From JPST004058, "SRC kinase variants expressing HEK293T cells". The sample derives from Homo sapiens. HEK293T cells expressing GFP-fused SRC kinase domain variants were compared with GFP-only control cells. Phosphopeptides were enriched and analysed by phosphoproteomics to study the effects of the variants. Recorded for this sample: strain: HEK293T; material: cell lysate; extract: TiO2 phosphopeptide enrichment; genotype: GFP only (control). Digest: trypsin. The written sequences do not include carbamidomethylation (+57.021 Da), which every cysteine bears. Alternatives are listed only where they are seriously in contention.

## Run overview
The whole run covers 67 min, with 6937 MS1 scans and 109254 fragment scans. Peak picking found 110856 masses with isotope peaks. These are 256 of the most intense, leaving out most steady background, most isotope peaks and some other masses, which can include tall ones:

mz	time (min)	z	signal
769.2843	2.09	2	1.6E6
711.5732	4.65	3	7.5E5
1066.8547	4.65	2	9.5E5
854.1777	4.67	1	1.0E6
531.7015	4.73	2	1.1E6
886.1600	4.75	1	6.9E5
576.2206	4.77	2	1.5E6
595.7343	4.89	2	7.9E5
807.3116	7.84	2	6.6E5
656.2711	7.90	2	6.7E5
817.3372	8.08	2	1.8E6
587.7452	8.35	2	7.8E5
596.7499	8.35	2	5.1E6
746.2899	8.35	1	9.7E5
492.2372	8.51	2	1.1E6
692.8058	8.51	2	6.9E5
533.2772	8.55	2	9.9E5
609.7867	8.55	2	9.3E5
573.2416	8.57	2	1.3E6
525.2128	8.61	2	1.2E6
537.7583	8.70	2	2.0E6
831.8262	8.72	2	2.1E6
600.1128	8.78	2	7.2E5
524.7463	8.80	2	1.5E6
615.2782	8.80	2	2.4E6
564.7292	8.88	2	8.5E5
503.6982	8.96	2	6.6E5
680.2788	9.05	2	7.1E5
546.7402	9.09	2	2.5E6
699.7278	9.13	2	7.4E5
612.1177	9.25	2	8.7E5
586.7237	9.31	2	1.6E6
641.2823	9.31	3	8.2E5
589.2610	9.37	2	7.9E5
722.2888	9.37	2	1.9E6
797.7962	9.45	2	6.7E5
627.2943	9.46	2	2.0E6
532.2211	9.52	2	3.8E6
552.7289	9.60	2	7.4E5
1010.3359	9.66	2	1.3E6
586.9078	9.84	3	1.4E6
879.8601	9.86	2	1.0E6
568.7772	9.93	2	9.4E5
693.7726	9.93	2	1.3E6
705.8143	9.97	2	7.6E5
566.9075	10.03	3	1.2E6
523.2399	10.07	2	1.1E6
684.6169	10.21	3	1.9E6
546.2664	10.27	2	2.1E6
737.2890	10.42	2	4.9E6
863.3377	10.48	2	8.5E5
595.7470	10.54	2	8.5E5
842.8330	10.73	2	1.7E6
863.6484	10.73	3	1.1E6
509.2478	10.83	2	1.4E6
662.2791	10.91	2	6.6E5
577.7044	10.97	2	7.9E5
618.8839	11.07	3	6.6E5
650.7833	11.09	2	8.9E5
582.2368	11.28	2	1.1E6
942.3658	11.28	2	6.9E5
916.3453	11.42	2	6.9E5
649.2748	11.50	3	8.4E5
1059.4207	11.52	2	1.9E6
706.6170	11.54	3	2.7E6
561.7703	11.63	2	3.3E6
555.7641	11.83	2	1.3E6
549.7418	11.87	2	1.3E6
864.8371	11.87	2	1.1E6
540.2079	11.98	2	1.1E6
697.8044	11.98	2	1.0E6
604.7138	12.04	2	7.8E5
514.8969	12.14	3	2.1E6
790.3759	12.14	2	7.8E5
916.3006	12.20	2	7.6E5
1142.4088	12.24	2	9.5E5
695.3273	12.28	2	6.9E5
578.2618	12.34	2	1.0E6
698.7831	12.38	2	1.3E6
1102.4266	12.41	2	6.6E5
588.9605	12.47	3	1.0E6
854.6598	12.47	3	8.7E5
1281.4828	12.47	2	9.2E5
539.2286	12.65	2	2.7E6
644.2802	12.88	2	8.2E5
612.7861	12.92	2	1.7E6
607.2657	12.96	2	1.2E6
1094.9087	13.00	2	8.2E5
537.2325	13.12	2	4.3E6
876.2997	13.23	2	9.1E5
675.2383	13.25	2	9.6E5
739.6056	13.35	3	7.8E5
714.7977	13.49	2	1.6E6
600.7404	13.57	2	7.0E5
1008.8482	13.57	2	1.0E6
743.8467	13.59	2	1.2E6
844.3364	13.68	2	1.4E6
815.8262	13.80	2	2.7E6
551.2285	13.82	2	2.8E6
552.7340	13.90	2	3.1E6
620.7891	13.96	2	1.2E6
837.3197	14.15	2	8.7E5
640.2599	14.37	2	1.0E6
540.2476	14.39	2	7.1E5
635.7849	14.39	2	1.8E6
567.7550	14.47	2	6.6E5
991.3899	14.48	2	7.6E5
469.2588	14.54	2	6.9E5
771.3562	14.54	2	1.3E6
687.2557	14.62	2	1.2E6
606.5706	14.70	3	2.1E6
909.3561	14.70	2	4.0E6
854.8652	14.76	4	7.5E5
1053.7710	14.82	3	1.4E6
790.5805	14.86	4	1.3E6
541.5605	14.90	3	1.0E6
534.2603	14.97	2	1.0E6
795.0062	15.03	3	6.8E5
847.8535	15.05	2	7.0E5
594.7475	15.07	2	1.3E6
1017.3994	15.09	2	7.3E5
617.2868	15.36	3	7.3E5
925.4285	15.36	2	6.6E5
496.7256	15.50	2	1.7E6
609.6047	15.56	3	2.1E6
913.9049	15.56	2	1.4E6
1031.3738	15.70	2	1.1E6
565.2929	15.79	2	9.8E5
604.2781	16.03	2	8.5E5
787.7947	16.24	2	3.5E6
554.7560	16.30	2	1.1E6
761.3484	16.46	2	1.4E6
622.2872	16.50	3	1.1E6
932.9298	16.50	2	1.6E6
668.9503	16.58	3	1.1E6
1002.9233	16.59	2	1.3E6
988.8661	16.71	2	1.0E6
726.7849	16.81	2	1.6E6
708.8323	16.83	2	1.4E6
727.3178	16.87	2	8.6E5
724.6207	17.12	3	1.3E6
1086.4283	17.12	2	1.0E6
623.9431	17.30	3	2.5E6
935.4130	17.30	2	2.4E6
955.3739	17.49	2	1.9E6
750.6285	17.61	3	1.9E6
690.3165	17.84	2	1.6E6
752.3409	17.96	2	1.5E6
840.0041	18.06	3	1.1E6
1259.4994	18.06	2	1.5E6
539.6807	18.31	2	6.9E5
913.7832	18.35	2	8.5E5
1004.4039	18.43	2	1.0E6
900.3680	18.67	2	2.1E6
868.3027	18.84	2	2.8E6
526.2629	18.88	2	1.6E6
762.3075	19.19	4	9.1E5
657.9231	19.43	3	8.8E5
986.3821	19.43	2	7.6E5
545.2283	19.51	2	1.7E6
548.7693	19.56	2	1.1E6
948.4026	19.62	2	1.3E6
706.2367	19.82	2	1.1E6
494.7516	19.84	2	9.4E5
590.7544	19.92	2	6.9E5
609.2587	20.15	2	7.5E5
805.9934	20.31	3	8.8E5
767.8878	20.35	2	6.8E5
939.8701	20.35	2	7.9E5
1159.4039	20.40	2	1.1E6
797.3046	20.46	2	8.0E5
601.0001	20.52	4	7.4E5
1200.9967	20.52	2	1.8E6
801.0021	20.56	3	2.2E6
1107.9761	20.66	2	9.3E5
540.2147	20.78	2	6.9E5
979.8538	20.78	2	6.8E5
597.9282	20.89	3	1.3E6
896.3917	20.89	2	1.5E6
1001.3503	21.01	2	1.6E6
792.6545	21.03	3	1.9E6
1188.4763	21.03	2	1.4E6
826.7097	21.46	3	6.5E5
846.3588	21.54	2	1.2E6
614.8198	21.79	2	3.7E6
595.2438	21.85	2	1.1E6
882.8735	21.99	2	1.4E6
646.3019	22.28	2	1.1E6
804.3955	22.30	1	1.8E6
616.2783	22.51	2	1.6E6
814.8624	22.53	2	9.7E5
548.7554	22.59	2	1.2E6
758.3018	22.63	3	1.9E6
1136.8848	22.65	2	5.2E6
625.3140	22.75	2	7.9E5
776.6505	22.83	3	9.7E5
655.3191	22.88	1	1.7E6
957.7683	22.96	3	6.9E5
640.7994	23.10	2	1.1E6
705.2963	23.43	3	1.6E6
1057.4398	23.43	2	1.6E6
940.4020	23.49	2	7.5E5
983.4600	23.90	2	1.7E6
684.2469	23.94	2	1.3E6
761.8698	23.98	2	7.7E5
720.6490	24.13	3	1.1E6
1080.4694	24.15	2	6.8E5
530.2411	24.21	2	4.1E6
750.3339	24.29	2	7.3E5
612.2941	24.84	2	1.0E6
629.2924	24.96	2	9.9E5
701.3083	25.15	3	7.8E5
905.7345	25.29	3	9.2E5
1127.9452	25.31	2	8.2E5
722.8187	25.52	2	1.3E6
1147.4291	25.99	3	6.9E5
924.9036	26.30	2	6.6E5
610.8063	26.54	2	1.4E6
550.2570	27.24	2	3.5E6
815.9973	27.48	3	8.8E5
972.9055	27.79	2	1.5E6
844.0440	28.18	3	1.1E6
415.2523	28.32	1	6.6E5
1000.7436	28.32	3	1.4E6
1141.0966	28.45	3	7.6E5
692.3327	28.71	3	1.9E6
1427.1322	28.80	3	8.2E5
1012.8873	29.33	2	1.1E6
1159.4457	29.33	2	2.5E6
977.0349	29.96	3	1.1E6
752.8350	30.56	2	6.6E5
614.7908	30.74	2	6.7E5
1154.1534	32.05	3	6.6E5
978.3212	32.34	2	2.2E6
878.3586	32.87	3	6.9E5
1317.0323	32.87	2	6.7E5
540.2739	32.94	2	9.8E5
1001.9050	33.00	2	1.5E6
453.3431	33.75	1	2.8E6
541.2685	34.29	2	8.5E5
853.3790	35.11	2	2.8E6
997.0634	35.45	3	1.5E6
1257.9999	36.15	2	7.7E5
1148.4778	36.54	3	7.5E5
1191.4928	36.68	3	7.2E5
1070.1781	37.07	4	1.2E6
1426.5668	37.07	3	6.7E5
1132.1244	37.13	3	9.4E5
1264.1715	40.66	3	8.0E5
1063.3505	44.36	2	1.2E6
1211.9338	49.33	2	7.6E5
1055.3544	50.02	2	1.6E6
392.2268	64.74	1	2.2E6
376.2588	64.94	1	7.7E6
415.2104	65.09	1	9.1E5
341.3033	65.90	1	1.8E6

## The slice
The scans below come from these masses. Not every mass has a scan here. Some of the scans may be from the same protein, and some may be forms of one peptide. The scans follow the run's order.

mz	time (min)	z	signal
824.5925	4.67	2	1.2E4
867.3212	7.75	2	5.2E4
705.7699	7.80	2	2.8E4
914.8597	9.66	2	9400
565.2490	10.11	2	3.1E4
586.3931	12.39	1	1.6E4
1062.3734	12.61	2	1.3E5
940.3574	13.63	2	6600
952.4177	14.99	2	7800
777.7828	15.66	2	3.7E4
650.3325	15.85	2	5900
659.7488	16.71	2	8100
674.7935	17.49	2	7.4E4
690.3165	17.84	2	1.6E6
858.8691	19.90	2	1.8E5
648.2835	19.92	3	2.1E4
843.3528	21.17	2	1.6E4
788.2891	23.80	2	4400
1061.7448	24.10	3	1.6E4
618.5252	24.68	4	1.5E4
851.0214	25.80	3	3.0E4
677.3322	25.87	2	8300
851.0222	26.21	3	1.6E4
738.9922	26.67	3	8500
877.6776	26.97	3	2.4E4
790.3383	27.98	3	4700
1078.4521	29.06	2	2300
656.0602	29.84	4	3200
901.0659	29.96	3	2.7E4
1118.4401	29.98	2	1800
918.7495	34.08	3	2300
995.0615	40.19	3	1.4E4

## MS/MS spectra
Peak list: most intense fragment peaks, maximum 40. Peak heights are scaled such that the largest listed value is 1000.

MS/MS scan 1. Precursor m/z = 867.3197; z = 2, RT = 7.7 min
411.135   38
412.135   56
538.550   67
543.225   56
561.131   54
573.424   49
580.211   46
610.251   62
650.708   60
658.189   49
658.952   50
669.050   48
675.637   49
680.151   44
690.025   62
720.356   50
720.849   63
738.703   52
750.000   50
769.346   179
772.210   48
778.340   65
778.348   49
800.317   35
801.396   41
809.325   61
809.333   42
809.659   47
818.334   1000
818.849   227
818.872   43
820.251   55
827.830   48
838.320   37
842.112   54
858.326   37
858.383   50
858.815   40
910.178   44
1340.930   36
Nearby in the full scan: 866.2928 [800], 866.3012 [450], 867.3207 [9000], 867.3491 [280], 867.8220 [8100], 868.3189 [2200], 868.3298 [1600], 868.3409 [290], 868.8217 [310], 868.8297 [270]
Peptide matches: unidentified

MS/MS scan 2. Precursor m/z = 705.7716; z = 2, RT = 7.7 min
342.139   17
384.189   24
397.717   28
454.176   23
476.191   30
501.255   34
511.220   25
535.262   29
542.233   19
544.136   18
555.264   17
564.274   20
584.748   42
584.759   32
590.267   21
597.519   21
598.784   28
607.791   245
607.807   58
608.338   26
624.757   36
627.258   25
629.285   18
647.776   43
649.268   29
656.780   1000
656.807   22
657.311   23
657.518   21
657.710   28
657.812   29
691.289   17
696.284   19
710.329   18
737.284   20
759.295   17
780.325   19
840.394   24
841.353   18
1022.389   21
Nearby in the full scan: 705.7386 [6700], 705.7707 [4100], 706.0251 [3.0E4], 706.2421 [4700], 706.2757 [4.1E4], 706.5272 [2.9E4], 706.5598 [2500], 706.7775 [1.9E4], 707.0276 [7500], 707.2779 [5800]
Peptide matches:
* SGS(ph)QGRTDS(ph)VEK: low, 60%
* SGS(ph)QGRT(ph)DSVEK: very low, 20%
* S(ph)GSQGRTDS(ph)VEK: very low, 5%
Peak assignments (best match): b4-H3PO4 (342.139), y9-H3PO4 2+ (501.255), b6-H3PO4 (555.264), y10-H3PO4 2+ (584.748), prec-H3PO4 2+ (656.780)

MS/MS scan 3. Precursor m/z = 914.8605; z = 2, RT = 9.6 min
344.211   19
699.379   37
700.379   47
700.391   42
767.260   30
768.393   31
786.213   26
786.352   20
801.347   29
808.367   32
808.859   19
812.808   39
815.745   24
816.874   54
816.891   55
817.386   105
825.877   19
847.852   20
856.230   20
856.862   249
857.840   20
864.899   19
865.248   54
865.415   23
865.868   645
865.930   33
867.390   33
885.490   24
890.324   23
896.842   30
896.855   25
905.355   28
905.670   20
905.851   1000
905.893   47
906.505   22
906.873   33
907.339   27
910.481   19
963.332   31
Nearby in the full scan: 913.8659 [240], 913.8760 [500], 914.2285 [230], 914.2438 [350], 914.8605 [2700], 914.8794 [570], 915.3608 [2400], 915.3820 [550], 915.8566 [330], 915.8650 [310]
Peptide matches:
* ES(ph)RS(ph)QSKS(ph)PTGTPAR: very low, 25%
* ES(ph)RSQS(ph)KS(ph)PTGTPAR: very low, 15%
* ESRS(ph)QS(ph)KS(ph)PTGTPAR: very low, 10%
Peak assignments (best match): y7 (699.379), y8-H3PO4 (768.393), y14-H3PO4 2+ (801.347), prec-H3PO4 2+ (865.868), prec-H2O 2+ (905.851), b7 (963.332)

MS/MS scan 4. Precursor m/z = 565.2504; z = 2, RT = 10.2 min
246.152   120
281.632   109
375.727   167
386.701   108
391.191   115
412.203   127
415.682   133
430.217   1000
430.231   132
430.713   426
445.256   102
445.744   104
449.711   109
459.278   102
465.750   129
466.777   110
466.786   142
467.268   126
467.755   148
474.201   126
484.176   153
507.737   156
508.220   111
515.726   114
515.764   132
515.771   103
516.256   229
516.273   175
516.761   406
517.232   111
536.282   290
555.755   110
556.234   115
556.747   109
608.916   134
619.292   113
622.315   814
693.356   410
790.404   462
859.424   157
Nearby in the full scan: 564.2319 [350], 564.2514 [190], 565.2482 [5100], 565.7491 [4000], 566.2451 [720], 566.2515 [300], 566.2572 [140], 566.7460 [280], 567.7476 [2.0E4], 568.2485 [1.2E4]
Peptide matches:
* TAS(ph)PASSTTAR: very high, 99%
Peak assignments: y2 (246.152), y8-H2O 2+ (386.701), y9-H3PO4 2+ (430.217), prec-H3PO4 2+ (516.256), prec-H2O 2+ (556.234), y6 (622.315), y7 (693.356), y8 (790.404), y9-H3PO4 (859.424)

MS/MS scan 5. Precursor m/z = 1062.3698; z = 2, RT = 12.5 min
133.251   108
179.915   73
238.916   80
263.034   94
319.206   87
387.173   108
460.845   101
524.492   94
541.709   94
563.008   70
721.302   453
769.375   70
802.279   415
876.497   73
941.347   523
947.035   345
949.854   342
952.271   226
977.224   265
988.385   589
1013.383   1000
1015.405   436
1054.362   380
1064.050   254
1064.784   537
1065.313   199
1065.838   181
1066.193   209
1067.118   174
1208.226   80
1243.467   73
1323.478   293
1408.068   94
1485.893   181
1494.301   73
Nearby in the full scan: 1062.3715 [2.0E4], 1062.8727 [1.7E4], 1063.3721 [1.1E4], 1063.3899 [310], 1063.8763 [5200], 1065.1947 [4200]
Peptide matches: none found

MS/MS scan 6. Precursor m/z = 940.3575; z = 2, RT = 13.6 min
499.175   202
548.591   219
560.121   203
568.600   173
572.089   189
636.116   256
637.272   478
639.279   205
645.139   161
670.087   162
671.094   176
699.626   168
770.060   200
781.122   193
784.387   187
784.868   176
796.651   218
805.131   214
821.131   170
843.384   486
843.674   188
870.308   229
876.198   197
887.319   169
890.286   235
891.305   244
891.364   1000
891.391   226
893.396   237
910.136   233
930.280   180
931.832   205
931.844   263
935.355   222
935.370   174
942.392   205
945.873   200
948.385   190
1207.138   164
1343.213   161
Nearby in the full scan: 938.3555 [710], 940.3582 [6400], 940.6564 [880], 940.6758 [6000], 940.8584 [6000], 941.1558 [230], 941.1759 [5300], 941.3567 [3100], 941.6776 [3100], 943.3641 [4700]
Peptide matches:
* NADSEIKHS(ph)T(ph)PS(ph)PTR: very low, 20%
* NADS(ph)EIKHST(ph)PS(ph)PTR: very low, 15%
* NADS(ph)EIKHS(ph)TPS(ph)PTR: very low, 10%
Peak assignments (best match): b5-H2O (499.175), y5 (637.272), y7-H3PO4 (887.319), prec-H3PO4 2+ (891.364), prec-NH3 2+ (931.844)

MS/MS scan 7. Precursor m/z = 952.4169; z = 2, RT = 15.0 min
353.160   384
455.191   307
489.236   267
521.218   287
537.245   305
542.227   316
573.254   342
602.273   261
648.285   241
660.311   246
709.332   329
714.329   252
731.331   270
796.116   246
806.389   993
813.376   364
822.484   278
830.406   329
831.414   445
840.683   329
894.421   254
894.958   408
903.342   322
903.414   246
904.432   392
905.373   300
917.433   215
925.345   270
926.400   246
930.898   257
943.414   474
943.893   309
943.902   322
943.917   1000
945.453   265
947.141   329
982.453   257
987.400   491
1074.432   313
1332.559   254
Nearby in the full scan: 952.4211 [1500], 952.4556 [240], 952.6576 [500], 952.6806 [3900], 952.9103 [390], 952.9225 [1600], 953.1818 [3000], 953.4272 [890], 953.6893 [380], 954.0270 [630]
Peptide matches:
* QNQTTSAVST(ph)PASSETSK: high, 85%
Peak assignments: b3-H2O (353.160), b4-NH3 (455.191), b5 (573.254), y7 (709.332), b7 (731.331), y8 (806.389), b8-NH3 (813.376), b8 (830.406), b9 (917.433), prec-H2O 2+ (943.414), prec-NH3 2+ (943.902), prec-H2O 2+ M+1 (943.917), y9 (987.400), y10 (1074.432)

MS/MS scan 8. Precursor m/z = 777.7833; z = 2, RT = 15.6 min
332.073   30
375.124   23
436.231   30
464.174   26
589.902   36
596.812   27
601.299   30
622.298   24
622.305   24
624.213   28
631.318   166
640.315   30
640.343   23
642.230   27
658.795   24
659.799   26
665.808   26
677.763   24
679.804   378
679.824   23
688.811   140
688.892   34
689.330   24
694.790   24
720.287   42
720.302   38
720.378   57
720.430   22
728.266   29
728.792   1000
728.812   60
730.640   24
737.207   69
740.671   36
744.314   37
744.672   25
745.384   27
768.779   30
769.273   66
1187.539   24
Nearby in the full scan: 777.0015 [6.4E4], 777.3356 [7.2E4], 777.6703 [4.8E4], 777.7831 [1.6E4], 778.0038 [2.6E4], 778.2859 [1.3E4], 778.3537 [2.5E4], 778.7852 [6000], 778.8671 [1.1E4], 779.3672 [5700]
Peptide matches:
* S(ph)RS(ph)YT(ph)PEYRR: very low, 30%
* S(ph)RSY(ph)T(ph)PEYRR: very low, 10%
Peak assignments (best match): y5 (720.378), prec-H3PO4 2+ (728.792), b5-H3PO4 (737.207), prec-H2O 2+ (768.779), prec-NH3 2+ (769.273)

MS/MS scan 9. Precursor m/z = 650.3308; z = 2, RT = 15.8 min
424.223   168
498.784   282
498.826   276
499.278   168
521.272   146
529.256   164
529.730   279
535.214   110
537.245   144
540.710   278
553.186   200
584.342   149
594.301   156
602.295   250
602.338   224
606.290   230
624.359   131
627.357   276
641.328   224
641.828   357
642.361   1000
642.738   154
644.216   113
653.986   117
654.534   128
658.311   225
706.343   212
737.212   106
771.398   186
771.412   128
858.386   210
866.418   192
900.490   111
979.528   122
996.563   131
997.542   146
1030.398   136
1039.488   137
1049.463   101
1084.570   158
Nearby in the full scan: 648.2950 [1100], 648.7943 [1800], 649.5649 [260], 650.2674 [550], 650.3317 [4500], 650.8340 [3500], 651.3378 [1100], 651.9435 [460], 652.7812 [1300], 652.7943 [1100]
Peptide matches:
* SESPKEPEQLR: high, 90%
Peak assignments: y8 2+ (498.784), b5 (529.256), y5-H2O (624.359), prec-H2O 2+ (641.328), prec-NH3 2+ (641.828), y5 (642.361), b6 (658.311), y6 (771.398), y8-NH3 (979.528), y8 (996.563)

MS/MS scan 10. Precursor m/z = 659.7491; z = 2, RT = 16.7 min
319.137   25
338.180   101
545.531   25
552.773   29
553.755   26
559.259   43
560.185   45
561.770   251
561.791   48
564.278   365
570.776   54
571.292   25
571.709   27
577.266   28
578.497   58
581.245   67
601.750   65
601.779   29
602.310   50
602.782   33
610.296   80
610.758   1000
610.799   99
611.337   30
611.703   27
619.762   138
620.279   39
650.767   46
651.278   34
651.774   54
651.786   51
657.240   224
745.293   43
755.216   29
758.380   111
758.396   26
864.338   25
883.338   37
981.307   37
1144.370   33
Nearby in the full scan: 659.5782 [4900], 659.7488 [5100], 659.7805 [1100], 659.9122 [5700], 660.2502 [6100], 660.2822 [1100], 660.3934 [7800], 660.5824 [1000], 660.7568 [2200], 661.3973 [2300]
Peptide matches:
* S(ph)RSYT(ph)PEYR: low, 55%
* SRS(ph)YT(ph)PEYR: very low, 35%
* SRSY(ph)T(ph)PEYR: very low, 10%
Peak assignments (best match): y2 (338.180), y4 (564.278), prec-H3PO4 2+ (610.758), b5-H3PO4 (657.240), y5 (745.293), b5 (755.216), b7-H3PO4 (883.338), b7 (981.307), b8 (1144.370)

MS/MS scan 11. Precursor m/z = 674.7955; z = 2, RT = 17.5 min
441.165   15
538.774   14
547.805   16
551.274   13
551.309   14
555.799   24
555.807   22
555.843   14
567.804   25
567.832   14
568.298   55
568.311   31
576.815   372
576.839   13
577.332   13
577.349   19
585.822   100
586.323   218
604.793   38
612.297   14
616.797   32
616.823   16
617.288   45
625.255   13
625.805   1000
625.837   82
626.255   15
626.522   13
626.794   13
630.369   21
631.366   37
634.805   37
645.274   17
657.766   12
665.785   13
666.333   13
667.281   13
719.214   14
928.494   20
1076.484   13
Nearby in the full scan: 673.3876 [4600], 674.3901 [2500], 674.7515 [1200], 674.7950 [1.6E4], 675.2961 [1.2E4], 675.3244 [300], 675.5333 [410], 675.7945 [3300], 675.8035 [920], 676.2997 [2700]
Peptide matches:
* S(ph)RS(ph)IDRGLER: low, 60%
Peak assignments: prec-H3PO4 2+ (625.805), y5 (630.369), prec-H2O 2+ (665.785), b5 (719.214), b9-H3PO4 (1076.484)

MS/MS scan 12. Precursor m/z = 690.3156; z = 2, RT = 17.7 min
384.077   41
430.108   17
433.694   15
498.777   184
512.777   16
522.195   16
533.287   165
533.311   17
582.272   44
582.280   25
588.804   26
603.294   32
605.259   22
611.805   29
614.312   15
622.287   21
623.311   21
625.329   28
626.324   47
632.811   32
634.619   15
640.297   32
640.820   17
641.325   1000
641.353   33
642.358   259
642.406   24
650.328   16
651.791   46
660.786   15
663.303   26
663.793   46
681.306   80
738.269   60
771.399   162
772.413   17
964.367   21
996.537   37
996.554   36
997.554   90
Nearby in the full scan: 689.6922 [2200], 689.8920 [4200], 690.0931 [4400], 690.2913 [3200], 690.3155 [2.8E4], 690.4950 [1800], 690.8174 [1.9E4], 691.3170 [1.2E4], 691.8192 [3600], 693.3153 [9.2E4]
Compared with scan 9, the neutral mass is about 79.97 Da heavier. Shared peaks include that scan's y5, y6, y8 and y8 2+. Shifted by that mass: that scan's b6 to 738.269.
Peptide matches:
* SES(ph)PKEPEQLR: very high, 99%
Peak assignments: b3 (384.077), b8-H3PO4 2+ (433.694), y8 2+ (498.777), int(ES(ph)PK) (522.195), y9-H3PO4 2+ (533.287), y9 2+ (582.280), y5-NH3 (625.329), b6-H3PO4 (640.297), prec-H3PO4 2+ (641.325), y5 (642.358), prec-H2O 2+ (681.306), b6 (738.269), y6 (771.399), b8 (964.367), y8 (996.554)

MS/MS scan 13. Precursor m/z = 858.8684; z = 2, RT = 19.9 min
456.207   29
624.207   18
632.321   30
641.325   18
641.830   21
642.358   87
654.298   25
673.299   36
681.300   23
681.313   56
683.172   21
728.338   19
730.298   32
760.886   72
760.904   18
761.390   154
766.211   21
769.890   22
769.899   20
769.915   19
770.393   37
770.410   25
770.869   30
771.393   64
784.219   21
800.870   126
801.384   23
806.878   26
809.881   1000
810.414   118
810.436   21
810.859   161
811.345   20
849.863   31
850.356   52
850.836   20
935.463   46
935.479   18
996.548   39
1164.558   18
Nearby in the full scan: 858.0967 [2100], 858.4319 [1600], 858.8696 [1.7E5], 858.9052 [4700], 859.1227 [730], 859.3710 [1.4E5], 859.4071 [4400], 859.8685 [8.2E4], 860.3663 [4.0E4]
Relative to scan 12, this peptide measures about 337.11 Da heavier. Recurring here: that scan's y5, y6 and y8.
Peptide matches:
* (ac)-SKS(ph)ES(ph)PKEPEQLR: moderate, 75%
* (ac)-S(ph)KSES(ph)PKEPEQLR: very low, 15%
Peak assignments (best match): b4-H3PO4 (456.207), y5 (642.358), y11-H3PO4 2+ (681.313), y11 2+ (730.298), y6 (771.393), prec-H3PO4 2+ (809.881), prec-H2O 2+ (849.863), prec-NH3 2+ (850.356), y8 (996.548)

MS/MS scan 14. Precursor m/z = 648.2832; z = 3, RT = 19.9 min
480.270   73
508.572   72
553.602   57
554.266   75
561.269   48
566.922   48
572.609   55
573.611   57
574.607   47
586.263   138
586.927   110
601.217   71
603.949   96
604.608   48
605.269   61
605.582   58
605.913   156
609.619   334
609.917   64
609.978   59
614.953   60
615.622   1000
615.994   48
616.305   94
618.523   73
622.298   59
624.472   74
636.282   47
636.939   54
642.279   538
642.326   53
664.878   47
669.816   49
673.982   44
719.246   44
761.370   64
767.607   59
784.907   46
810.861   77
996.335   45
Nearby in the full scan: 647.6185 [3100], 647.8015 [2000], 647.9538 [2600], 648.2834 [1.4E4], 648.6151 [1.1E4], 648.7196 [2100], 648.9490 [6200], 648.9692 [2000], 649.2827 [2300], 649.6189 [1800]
Peptide matches:
* EGHGS(ph)SSFDRELEREK: very low, 35%
* EGHGSS(ph)SFDRELEREK: very low, 15%
* EGHGSSS(ph)FDRELEREK: very low, 5%
Peak assignments (best match): y7 2+ (480.270), y14 3+ (586.263), y15 3+ (605.269), prec-H3PO4 3+ (615.622), prec-H2O 3+ (642.279), y13-H3PO4 2+ (761.370)

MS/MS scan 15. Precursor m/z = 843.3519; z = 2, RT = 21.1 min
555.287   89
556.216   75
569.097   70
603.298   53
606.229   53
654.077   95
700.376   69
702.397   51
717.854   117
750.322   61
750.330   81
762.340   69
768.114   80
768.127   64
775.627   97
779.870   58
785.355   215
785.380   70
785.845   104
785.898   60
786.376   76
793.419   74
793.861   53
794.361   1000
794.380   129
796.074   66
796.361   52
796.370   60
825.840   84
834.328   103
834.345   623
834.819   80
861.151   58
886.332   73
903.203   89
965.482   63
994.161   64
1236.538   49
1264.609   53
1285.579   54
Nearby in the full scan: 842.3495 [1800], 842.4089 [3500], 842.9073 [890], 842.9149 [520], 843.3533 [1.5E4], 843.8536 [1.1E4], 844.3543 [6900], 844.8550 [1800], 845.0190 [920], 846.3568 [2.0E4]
Peptide matches:
* EGHGS(ph)SSFDRELER: very low, 20%
* EGHGSSS(ph)FDRELER: very low, 20%
* EGHGSS(ph)SFDRELER: very low, 15%
Peak assignments (best match): y5 (702.397), y12 2+ (750.322), prec-H3PO4 2+ (794.361), prec-H2O 2+ (834.345), b9-H3PO4 (886.332), y11-H3PO4 (1264.609)

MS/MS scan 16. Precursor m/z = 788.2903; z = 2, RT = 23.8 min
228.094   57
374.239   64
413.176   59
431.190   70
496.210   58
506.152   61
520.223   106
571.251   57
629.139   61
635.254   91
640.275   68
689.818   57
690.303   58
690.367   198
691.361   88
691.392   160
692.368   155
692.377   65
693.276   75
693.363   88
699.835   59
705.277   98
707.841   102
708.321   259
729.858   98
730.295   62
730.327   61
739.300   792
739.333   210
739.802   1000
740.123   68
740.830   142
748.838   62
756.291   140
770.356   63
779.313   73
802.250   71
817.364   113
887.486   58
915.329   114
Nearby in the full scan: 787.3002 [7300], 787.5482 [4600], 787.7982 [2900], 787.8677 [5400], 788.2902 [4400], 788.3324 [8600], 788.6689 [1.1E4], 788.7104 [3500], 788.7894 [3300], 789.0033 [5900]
Peptide matches:
* M(ox)NDFHIS(ph)DDEEK: high, 90%
Peak assignments: y4 (520.223), y5 (635.254), prec-H3PO4 2+ (739.300), prec-H3PO4 2+ M+1 (739.802), prec-CH4SO 2+ (756.291), y6 (802.250), y7-H3PO4 (817.364), y7 (915.329)

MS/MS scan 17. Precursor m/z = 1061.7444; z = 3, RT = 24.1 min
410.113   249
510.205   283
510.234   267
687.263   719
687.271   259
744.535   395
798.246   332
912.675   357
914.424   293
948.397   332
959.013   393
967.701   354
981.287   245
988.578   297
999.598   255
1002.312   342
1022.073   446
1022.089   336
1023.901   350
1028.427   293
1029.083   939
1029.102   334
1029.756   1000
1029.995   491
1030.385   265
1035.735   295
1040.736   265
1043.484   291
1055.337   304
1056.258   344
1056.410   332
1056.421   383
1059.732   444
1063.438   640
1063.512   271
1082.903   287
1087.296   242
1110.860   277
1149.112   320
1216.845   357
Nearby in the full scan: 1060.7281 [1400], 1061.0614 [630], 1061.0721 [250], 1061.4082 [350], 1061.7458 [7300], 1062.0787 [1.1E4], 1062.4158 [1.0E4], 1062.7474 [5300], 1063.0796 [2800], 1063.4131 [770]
Peptide matches: no confident match

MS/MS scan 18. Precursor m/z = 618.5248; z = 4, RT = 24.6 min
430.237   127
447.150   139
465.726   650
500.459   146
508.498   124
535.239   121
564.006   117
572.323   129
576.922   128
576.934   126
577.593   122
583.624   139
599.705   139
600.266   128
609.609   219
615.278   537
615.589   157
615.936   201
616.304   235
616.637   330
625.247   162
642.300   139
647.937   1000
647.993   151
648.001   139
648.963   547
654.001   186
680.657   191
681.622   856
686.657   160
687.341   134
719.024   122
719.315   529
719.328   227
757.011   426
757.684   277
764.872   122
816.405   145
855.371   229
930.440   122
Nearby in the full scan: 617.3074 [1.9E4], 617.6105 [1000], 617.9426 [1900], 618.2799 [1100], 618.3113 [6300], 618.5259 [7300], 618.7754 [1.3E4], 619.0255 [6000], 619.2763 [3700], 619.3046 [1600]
Peptide matches:
* DSLIT(ph)PHVSRSST(ph)PRESPCGK: very low, 15%
* DS(ph)LITPHVSRSST(ph)PRESPCGK: very low, 10%
* DS(ph)LIT(ph)PHVSRSSTPRESPCGK: very low, 5%
Peak assignments (best match): int(VSRS) (430.237), y8 2+ (465.726), y17 3+ (681.622), y18 3+ (719.315), y19 3+ (757.011), y8 (930.440)

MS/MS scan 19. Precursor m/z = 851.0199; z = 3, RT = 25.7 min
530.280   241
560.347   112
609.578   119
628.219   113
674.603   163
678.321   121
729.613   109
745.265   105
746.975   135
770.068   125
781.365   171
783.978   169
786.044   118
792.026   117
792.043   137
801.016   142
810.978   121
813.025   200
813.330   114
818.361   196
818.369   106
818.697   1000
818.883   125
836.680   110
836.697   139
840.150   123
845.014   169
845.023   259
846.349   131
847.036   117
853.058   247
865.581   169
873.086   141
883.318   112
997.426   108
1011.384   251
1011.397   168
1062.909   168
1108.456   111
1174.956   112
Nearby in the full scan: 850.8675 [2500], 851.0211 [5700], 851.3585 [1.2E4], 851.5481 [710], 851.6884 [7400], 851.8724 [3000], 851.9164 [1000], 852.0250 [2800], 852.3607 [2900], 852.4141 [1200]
Peptide matches: no confident match

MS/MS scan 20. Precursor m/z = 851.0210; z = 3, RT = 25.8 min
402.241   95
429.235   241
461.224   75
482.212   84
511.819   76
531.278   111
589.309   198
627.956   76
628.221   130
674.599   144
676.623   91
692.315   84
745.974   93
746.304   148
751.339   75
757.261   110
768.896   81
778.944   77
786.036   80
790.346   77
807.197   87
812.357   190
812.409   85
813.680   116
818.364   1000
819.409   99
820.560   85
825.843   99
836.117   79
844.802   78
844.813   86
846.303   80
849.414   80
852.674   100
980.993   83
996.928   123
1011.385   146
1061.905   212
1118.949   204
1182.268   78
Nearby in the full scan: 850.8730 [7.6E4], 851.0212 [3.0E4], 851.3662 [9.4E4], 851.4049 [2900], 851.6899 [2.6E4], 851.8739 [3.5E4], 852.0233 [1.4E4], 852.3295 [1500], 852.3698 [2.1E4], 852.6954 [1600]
Peptide matches:
* DSLITPHVSRS(ph)ST(ph)PRES(ph)PCGK: very low, 20%
* DSLITPHVS(ph)RSST(ph)PRES(ph)PCGK: very low, 15%
* DSLITPHVSRSS(ph)T(ph)PRES(ph)PCGK: very low, 15%
* DSLITPHVSRS(ph)S(ph)TPRES(ph)PCGK: very low, 10%
Peak assignments (best match): b4 (429.235), y4 (461.224), y5 (628.221), y18 3+ (745.974), y18 3+ M+1 (746.304), y6 (757.261), prec-H3PO4 3+ (818.364), y13 2+ (844.802), b17-H3PO4 2+ (996.928), y16 2+ (1011.385), y17 2+ (1061.905)

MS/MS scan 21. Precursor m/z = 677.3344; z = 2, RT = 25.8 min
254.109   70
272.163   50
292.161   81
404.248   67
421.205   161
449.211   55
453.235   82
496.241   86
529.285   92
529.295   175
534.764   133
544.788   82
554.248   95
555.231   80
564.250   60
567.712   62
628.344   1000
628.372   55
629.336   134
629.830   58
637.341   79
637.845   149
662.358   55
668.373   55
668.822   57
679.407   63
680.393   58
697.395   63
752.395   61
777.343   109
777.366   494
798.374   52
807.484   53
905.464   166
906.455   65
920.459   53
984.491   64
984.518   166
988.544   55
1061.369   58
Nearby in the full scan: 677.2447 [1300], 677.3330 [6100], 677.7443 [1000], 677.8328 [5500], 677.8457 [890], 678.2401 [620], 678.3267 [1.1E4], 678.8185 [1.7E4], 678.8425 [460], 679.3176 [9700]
Peptide matches:
* GLDYKPIQS(ph)PR: high, 90%
Peak assignments: y7-H3PO4 2+ (404.248), b4 (449.211), y7 2+ (453.235), y8 2+ (534.764), prec-H3PO4 2+ (628.344), prec-NH3 2+ (668.822), y6 (777.366), y7-H3PO4 (807.484), y7 (905.464), b9-H3PO4 (984.518)

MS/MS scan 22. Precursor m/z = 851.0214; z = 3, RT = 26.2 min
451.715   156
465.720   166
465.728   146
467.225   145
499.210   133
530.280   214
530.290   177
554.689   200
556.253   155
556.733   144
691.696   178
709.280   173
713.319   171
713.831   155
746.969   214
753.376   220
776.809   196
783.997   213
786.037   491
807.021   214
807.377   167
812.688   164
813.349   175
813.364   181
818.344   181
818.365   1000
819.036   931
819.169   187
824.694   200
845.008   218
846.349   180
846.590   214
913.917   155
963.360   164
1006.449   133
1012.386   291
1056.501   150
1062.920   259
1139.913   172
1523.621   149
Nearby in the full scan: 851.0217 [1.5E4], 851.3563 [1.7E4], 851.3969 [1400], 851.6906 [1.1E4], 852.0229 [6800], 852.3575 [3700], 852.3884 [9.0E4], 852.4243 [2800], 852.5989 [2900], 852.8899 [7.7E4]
Peptide matches: not identified

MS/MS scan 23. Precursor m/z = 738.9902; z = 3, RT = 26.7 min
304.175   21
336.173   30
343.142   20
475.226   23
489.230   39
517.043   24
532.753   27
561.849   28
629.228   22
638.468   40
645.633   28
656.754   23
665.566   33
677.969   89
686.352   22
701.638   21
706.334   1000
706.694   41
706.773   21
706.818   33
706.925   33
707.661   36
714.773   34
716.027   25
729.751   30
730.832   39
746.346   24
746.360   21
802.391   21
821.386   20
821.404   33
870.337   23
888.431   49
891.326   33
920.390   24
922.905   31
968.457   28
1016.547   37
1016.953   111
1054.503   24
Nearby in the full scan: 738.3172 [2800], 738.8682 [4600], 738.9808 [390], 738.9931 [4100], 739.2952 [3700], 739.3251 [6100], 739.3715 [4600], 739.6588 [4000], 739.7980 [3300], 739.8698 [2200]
Peptide matches:
* IS(ph)CGGGINVDVNQHPDGGPGGK: low, 60%
Peak assignments: b3-H3PO4 (343.142), y10 2+ (475.226), y20 3+ (645.633), prec-H3PO4 3+ (706.334), y16 2+ (802.391), y9 (821.386), b18-H2O 2+ (920.390), b11-H3PO4 (1054.503)

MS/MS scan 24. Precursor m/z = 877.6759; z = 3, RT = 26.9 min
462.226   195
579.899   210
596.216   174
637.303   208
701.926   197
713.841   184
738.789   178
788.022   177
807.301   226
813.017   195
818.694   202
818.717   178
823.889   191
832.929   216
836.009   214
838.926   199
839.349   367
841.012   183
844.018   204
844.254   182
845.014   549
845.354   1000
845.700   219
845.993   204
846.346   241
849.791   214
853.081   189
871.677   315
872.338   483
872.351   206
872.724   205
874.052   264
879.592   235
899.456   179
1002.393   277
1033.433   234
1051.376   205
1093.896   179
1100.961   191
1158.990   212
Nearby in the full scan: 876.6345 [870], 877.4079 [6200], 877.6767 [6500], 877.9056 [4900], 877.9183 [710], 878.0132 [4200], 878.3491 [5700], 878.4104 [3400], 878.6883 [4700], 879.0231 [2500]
Peptide matches: no reliable match

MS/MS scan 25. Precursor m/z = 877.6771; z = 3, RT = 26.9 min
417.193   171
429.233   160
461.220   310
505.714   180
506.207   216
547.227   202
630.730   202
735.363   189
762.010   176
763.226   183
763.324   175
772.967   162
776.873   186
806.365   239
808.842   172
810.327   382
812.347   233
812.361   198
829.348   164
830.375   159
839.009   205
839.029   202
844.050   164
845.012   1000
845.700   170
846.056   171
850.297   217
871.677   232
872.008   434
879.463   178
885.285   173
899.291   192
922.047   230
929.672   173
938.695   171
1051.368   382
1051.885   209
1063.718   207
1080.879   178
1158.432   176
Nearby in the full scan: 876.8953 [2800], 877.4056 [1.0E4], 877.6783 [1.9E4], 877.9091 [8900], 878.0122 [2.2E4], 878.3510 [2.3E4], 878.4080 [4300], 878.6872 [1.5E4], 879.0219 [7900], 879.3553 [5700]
Peptide matches:
* DSLITPHVS(ph)RSS(ph)T(ph)PRES(ph)PCGK: very low, 25%
* DSLITPHVSRS(ph)S(ph)T(ph)PRES(ph)PCGK: very low, 20%
* DSLITPHVS(ph)RS(ph)ST(ph)PRES(ph)PCGK: very low, 15%
Peak assignments (best match): b4 (429.233), y4 (461.220), y8 2+ (505.714), y9-H3PO4 2+ (547.227), y10-H3PO4 2+ (630.730), prec-H3PO4 3+ (845.012), prec-H2O 3+ (871.677), prec-NH3 3+ (872.008), y16 2+ (1051.368), y18 2+ (1158.432)

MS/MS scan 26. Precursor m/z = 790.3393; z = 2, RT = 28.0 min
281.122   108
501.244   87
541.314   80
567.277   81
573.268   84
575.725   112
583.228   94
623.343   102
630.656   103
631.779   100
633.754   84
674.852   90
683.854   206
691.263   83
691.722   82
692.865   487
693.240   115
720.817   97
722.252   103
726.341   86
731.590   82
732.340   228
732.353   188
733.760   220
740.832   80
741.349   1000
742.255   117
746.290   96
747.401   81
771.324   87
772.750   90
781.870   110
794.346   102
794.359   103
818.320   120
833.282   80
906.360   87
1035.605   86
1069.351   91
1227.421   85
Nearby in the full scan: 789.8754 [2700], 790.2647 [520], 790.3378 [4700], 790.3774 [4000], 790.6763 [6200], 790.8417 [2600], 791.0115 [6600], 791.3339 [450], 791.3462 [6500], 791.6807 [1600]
Peptide matches:
* S(ph)S(ph)PQHSLSNPLPR: low, 40%
* S(ph)SPQHS(ph)LSNPLPR: very low, 5%
* SS(ph)PQHS(ph)LSNPLPR: very low, 5%
Peak assignments (best match): y11 2+ (623.343), prec-H3PO4 2+ (741.349)

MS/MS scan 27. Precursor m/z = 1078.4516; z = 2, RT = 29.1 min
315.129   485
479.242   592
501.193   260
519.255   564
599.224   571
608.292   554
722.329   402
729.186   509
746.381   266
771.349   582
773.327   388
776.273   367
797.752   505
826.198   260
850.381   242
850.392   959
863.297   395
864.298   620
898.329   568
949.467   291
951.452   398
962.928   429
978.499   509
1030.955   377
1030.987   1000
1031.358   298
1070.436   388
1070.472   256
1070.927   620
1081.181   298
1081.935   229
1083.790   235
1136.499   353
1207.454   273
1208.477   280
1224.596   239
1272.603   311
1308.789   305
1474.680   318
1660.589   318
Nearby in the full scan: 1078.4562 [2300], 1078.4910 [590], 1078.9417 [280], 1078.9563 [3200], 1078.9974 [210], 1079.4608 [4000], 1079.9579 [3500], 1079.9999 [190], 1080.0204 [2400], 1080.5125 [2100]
Peptide matches:
* EGQWDCSACLVQNEGSSTK: high, 90%
Peak assignments: b3 (315.129), y5 (479.242), y6 (608.292), y7 (722.329), b6 (776.273), y8 (850.392), b7 (863.297), y9 (949.467), b10 (1207.454)

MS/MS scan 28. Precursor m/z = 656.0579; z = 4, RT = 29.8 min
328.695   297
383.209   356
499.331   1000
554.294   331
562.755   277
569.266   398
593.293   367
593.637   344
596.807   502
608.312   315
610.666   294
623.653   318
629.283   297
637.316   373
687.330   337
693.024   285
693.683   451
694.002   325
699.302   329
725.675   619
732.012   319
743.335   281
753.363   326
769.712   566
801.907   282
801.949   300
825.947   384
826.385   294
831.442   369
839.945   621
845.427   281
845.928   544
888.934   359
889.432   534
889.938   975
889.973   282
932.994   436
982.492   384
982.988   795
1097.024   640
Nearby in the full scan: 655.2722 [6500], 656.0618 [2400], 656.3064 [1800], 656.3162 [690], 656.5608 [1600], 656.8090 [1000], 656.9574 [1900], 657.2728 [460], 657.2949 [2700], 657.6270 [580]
Peptide matches:
* EDALDDSVSSSSVHASPLASS(ph)PVRK: low, 55%
* EDALDDSVSSSSVHAS(ph)PLASSPVRK: very low, 15%
* EDALDDSVSSSSVHASPLAS(ph)SPVRK: very low, 15%
Peak assignments (best match): y4 (499.331), y11 2+ (596.807), y6 (753.363), y15 2+ (801.907), y17-H3PO4 2+ (839.945), y16 2+ (845.427), y16 2+ M+1 (845.928), y17 2+ (888.934), y17 2+ M+1 (889.432), y17 2+ M+2 (889.938), y19-H3PO4 2+ (932.994), y21 2+ (1097.024)

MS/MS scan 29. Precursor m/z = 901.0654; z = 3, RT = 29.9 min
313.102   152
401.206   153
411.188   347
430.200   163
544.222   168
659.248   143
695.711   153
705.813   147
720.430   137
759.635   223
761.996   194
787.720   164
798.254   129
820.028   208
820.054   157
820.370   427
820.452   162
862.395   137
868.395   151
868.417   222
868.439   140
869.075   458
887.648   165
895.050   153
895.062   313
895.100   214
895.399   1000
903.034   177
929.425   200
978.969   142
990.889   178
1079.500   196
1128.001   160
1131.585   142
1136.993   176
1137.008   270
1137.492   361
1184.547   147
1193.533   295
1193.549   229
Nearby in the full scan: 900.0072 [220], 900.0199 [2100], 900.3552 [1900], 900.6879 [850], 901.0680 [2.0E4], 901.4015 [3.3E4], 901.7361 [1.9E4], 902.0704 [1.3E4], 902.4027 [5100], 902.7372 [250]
Peptide matches:
* EDALDDSVSSSSVHAS(ph)PLASS(ph)PVRK: very low, 15%
* EDALDDSVSSSSVHASPLAS(ph)S(ph)PVRK: very low, 5%
* EDALDDSVSSSSVHAS(ph)PLAS(ph)SPVRK: very low, 5%
Peak assignments (best match): b4-H2O (411.188), b5 (544.222), b6 (659.248), prec-H3PO4 3+ (868.395), prec-H2O 3+ (895.062), y21 2+ (1136.993), y21 2+ M+1 (1137.492), y22 2+ (1193.533)

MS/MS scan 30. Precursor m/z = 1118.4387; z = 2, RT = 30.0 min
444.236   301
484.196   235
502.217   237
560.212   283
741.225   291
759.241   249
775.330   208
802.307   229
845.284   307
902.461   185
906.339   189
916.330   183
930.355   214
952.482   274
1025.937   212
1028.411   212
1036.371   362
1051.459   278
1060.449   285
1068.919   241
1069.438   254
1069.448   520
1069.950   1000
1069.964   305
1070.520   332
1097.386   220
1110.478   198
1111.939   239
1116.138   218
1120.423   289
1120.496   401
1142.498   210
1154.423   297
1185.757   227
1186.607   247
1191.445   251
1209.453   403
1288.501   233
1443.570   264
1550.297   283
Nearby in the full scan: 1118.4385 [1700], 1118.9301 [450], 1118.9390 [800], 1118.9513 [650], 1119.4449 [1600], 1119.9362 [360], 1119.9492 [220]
Peptide matches:
* EGQWDCSACLVQNEGS(ph)STK: very low, 25%
* EGQWDCSACLVQNEGSS(ph)TK: very low, 25%
* EGQWDCSACLVQNEGSST(ph)K: very low, 10%
Peak assignments (best match): b6-NH3 (759.241), y7 (802.307), b7-H2O (845.284), b8-H2O (916.330), y8 (930.355), prec-H3PO4 2+ (1069.448), prec-H3PO4 2+ M+1 (1069.950), y10 (1142.498), b11-H2O (1288.501), y13-NH3 (1443.570)

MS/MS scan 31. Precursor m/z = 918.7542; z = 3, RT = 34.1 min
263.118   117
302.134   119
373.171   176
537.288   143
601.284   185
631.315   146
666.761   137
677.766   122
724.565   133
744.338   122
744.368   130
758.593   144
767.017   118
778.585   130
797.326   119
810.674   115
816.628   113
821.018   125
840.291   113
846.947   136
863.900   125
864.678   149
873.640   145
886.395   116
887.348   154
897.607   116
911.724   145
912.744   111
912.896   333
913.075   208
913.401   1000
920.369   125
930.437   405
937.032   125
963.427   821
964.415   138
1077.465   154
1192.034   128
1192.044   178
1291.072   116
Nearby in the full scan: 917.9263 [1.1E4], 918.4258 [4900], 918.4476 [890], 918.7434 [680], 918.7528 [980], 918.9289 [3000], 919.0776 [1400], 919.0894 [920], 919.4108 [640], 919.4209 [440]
Peptide matches:
* SVDALDDLTPPSTAESGSRS(ph)PTSNGGR: very low, 25%
* SVDALDDLTPPSTAESGSRSPTS(ph)NGGR: very low, 10%
* SVDALDDLTPPSTAESGS(ph)RSPTSNGGR: very low, 5%
* SVDALDDLTPPSTAES(ph)GSRSPTSNGGR: very low, 5%
Peak assignments (best match): b3 (302.134), b4 (373.171), b6 (601.284), y13-NH3 2+ (677.766), y18-H3PO4 2+ (863.900), prec-H2O 3+ (912.744), y18 2+ (912.896), prec-NH3 3+ (913.075), b9 (930.437), y19 2+ (963.427), y21 2+ (1077.465)

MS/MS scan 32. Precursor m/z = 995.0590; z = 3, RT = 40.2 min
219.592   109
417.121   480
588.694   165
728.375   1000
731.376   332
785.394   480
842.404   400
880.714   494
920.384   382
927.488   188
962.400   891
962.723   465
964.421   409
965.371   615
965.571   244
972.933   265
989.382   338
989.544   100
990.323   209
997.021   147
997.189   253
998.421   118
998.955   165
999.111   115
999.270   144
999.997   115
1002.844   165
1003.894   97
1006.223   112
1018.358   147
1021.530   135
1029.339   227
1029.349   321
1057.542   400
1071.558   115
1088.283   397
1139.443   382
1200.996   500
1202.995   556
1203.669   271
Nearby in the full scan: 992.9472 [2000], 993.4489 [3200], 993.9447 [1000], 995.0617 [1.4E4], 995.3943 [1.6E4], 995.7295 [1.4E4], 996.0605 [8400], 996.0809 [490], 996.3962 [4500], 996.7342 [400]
Peptide matches:
* DDDAYKT(ph)EDS(ph)DDIHFEPVVQMPEK: low, 45%
* DDDAY(ph)KTEDS(ph)DDIHFEPVVQMPEK: very low, 35%
* DDDAY(ph)KT(ph)EDSDDIHFEPVVQMPEK: very low, 5%
Peak assignments (best match): b4 (417.121), y6 (731.376), y14 2+ (842.404), y8 (927.488), prec-H3PO4 3+ (962.400), prec-NH3 3+ (989.382), y17-H3PO4 2+ (998.955), b8 (1018.358)

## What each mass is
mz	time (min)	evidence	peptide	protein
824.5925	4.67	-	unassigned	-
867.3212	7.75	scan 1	unassigned	-
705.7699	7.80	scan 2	SGS(ph)QGRTDS(ph)VEK (site uncertain)	PRPF38B
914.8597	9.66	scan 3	ES(ph)RS(ph)QSKS(ph)PTGTPAR (only a guess)	TRA2A, if the peptide is right
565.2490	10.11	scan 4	TAS(ph)PASSTTAR	PDLIM1
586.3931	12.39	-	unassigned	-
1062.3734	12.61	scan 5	unassigned	-
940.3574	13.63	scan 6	NADSEIKHS(ph)T(ph)PS(ph)PTR (only a guess)	RANBP2, if the peptide is right
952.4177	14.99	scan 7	QNQTTSAVST(ph)PASSETSK	RANBP2
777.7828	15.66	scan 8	S(ph)RS(ph)YT(ph)PEYRR (only a guess)	TRA2A, if the peptide is right
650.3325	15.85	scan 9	SESPKEPEQLR	HNRNPA1 (or a close relative)
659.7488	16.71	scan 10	S(ph)RSYT(ph)PEYR (site uncertain)	TRA2A
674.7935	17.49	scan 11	S(ph)RS(ph)IDRGLER (uncertain)	PRPF38B, if the peptide is right
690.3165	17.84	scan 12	SES(ph)PKEPEQLR	HNRNPA1 (or a close relative)
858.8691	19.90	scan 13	(ac)-SKS(ph)ES(ph)PKEPEQLR (site uncertain)	HNRNPA1 (or a close relative)
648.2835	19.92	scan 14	EGHGS(ph)SSFDRELEREK (only a guess)	PRPF38B, if the peptide is right
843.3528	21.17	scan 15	EGHGS(ph)SSFDRELER (only a guess)	PRPF38B, if the peptide is right
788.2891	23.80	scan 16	M(ox)NDFHIS(ph)DDEEK	MAP9
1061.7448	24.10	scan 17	unassigned	-
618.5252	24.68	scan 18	DSLIT(ph)PHVSRSST(ph)PRESPCGK (only a guess)	RANBP2 (or a close relative), if the peptide is right
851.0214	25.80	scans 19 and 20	DSLITPHVSRS(ph)ST(ph)PRES(ph)PCGK (only a guess)	RANBP2 (or a close relative), if the peptide is right
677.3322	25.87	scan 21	GLDYKPIQS(ph)PR	PDE4DIP (or a close relative)
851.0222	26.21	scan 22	unassigned	-
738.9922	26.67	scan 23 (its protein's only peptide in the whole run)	IS(ph)CGGGINVDVNQHPDGGPGGK (uncertain)	ZNF503, if the peptide is right (rests on one peptide)
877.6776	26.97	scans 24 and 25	DSLITPHVS(ph)RSS(ph)T(ph)PRES(ph)PCGK (only a guess)	RANBP2 (or a close relative), if the peptide is right
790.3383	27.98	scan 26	S(ph)S(ph)PQHSLSNPLPR (only a guess)	TLK2, if the peptide is right
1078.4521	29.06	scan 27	EGQWDCSACLVQNEGSSTK	RANBP2
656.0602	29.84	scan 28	EDALDDSVSSSSVHASPLASS(ph)PVRK (site uncertain)	RANBP2 (or a close relative)
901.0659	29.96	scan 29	EDALDDSVSSSSVHAS(ph)PLASS(ph)PVRK (only a guess)	RANBP2 (or a close relative), if the peptide is right
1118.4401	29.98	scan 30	EGQWDCSACLVQNEGS(ph)STK (only a guess)	RANBP2, if the peptide is right
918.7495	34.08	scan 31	SVDALDDLTPPSTAESGSRS(ph)PTSNGGR (only a guess)	LSR, if the peptide is right
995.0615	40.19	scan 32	DDDAYKT(ph)EDS(ph)DDIHFEPVVQMPEK (site uncertain)	RANBP2 (or a close relative)

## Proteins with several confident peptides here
- Scans 7, 27, 28 and 32: 4 peptides of E3 SUMO-protein ligase RanBP2 (RANBP2, P49792). These scans cover residues 1480-1498, 1635-1652, 1999-2022 and 2231-2255 of its 3224 residues. 2 of the peptides could also come from a close relative. Scans 6, 18, 20, 25, 29 and 30 may belong here too.
- Scans 9, 12 and 13: 2 peptides of Heterogeneous nuclear ribonucleoprotein A1 (HNRNPA1, P09651). These scans cover residues 2-14 of its 372 residues. Each could also come from a close relative.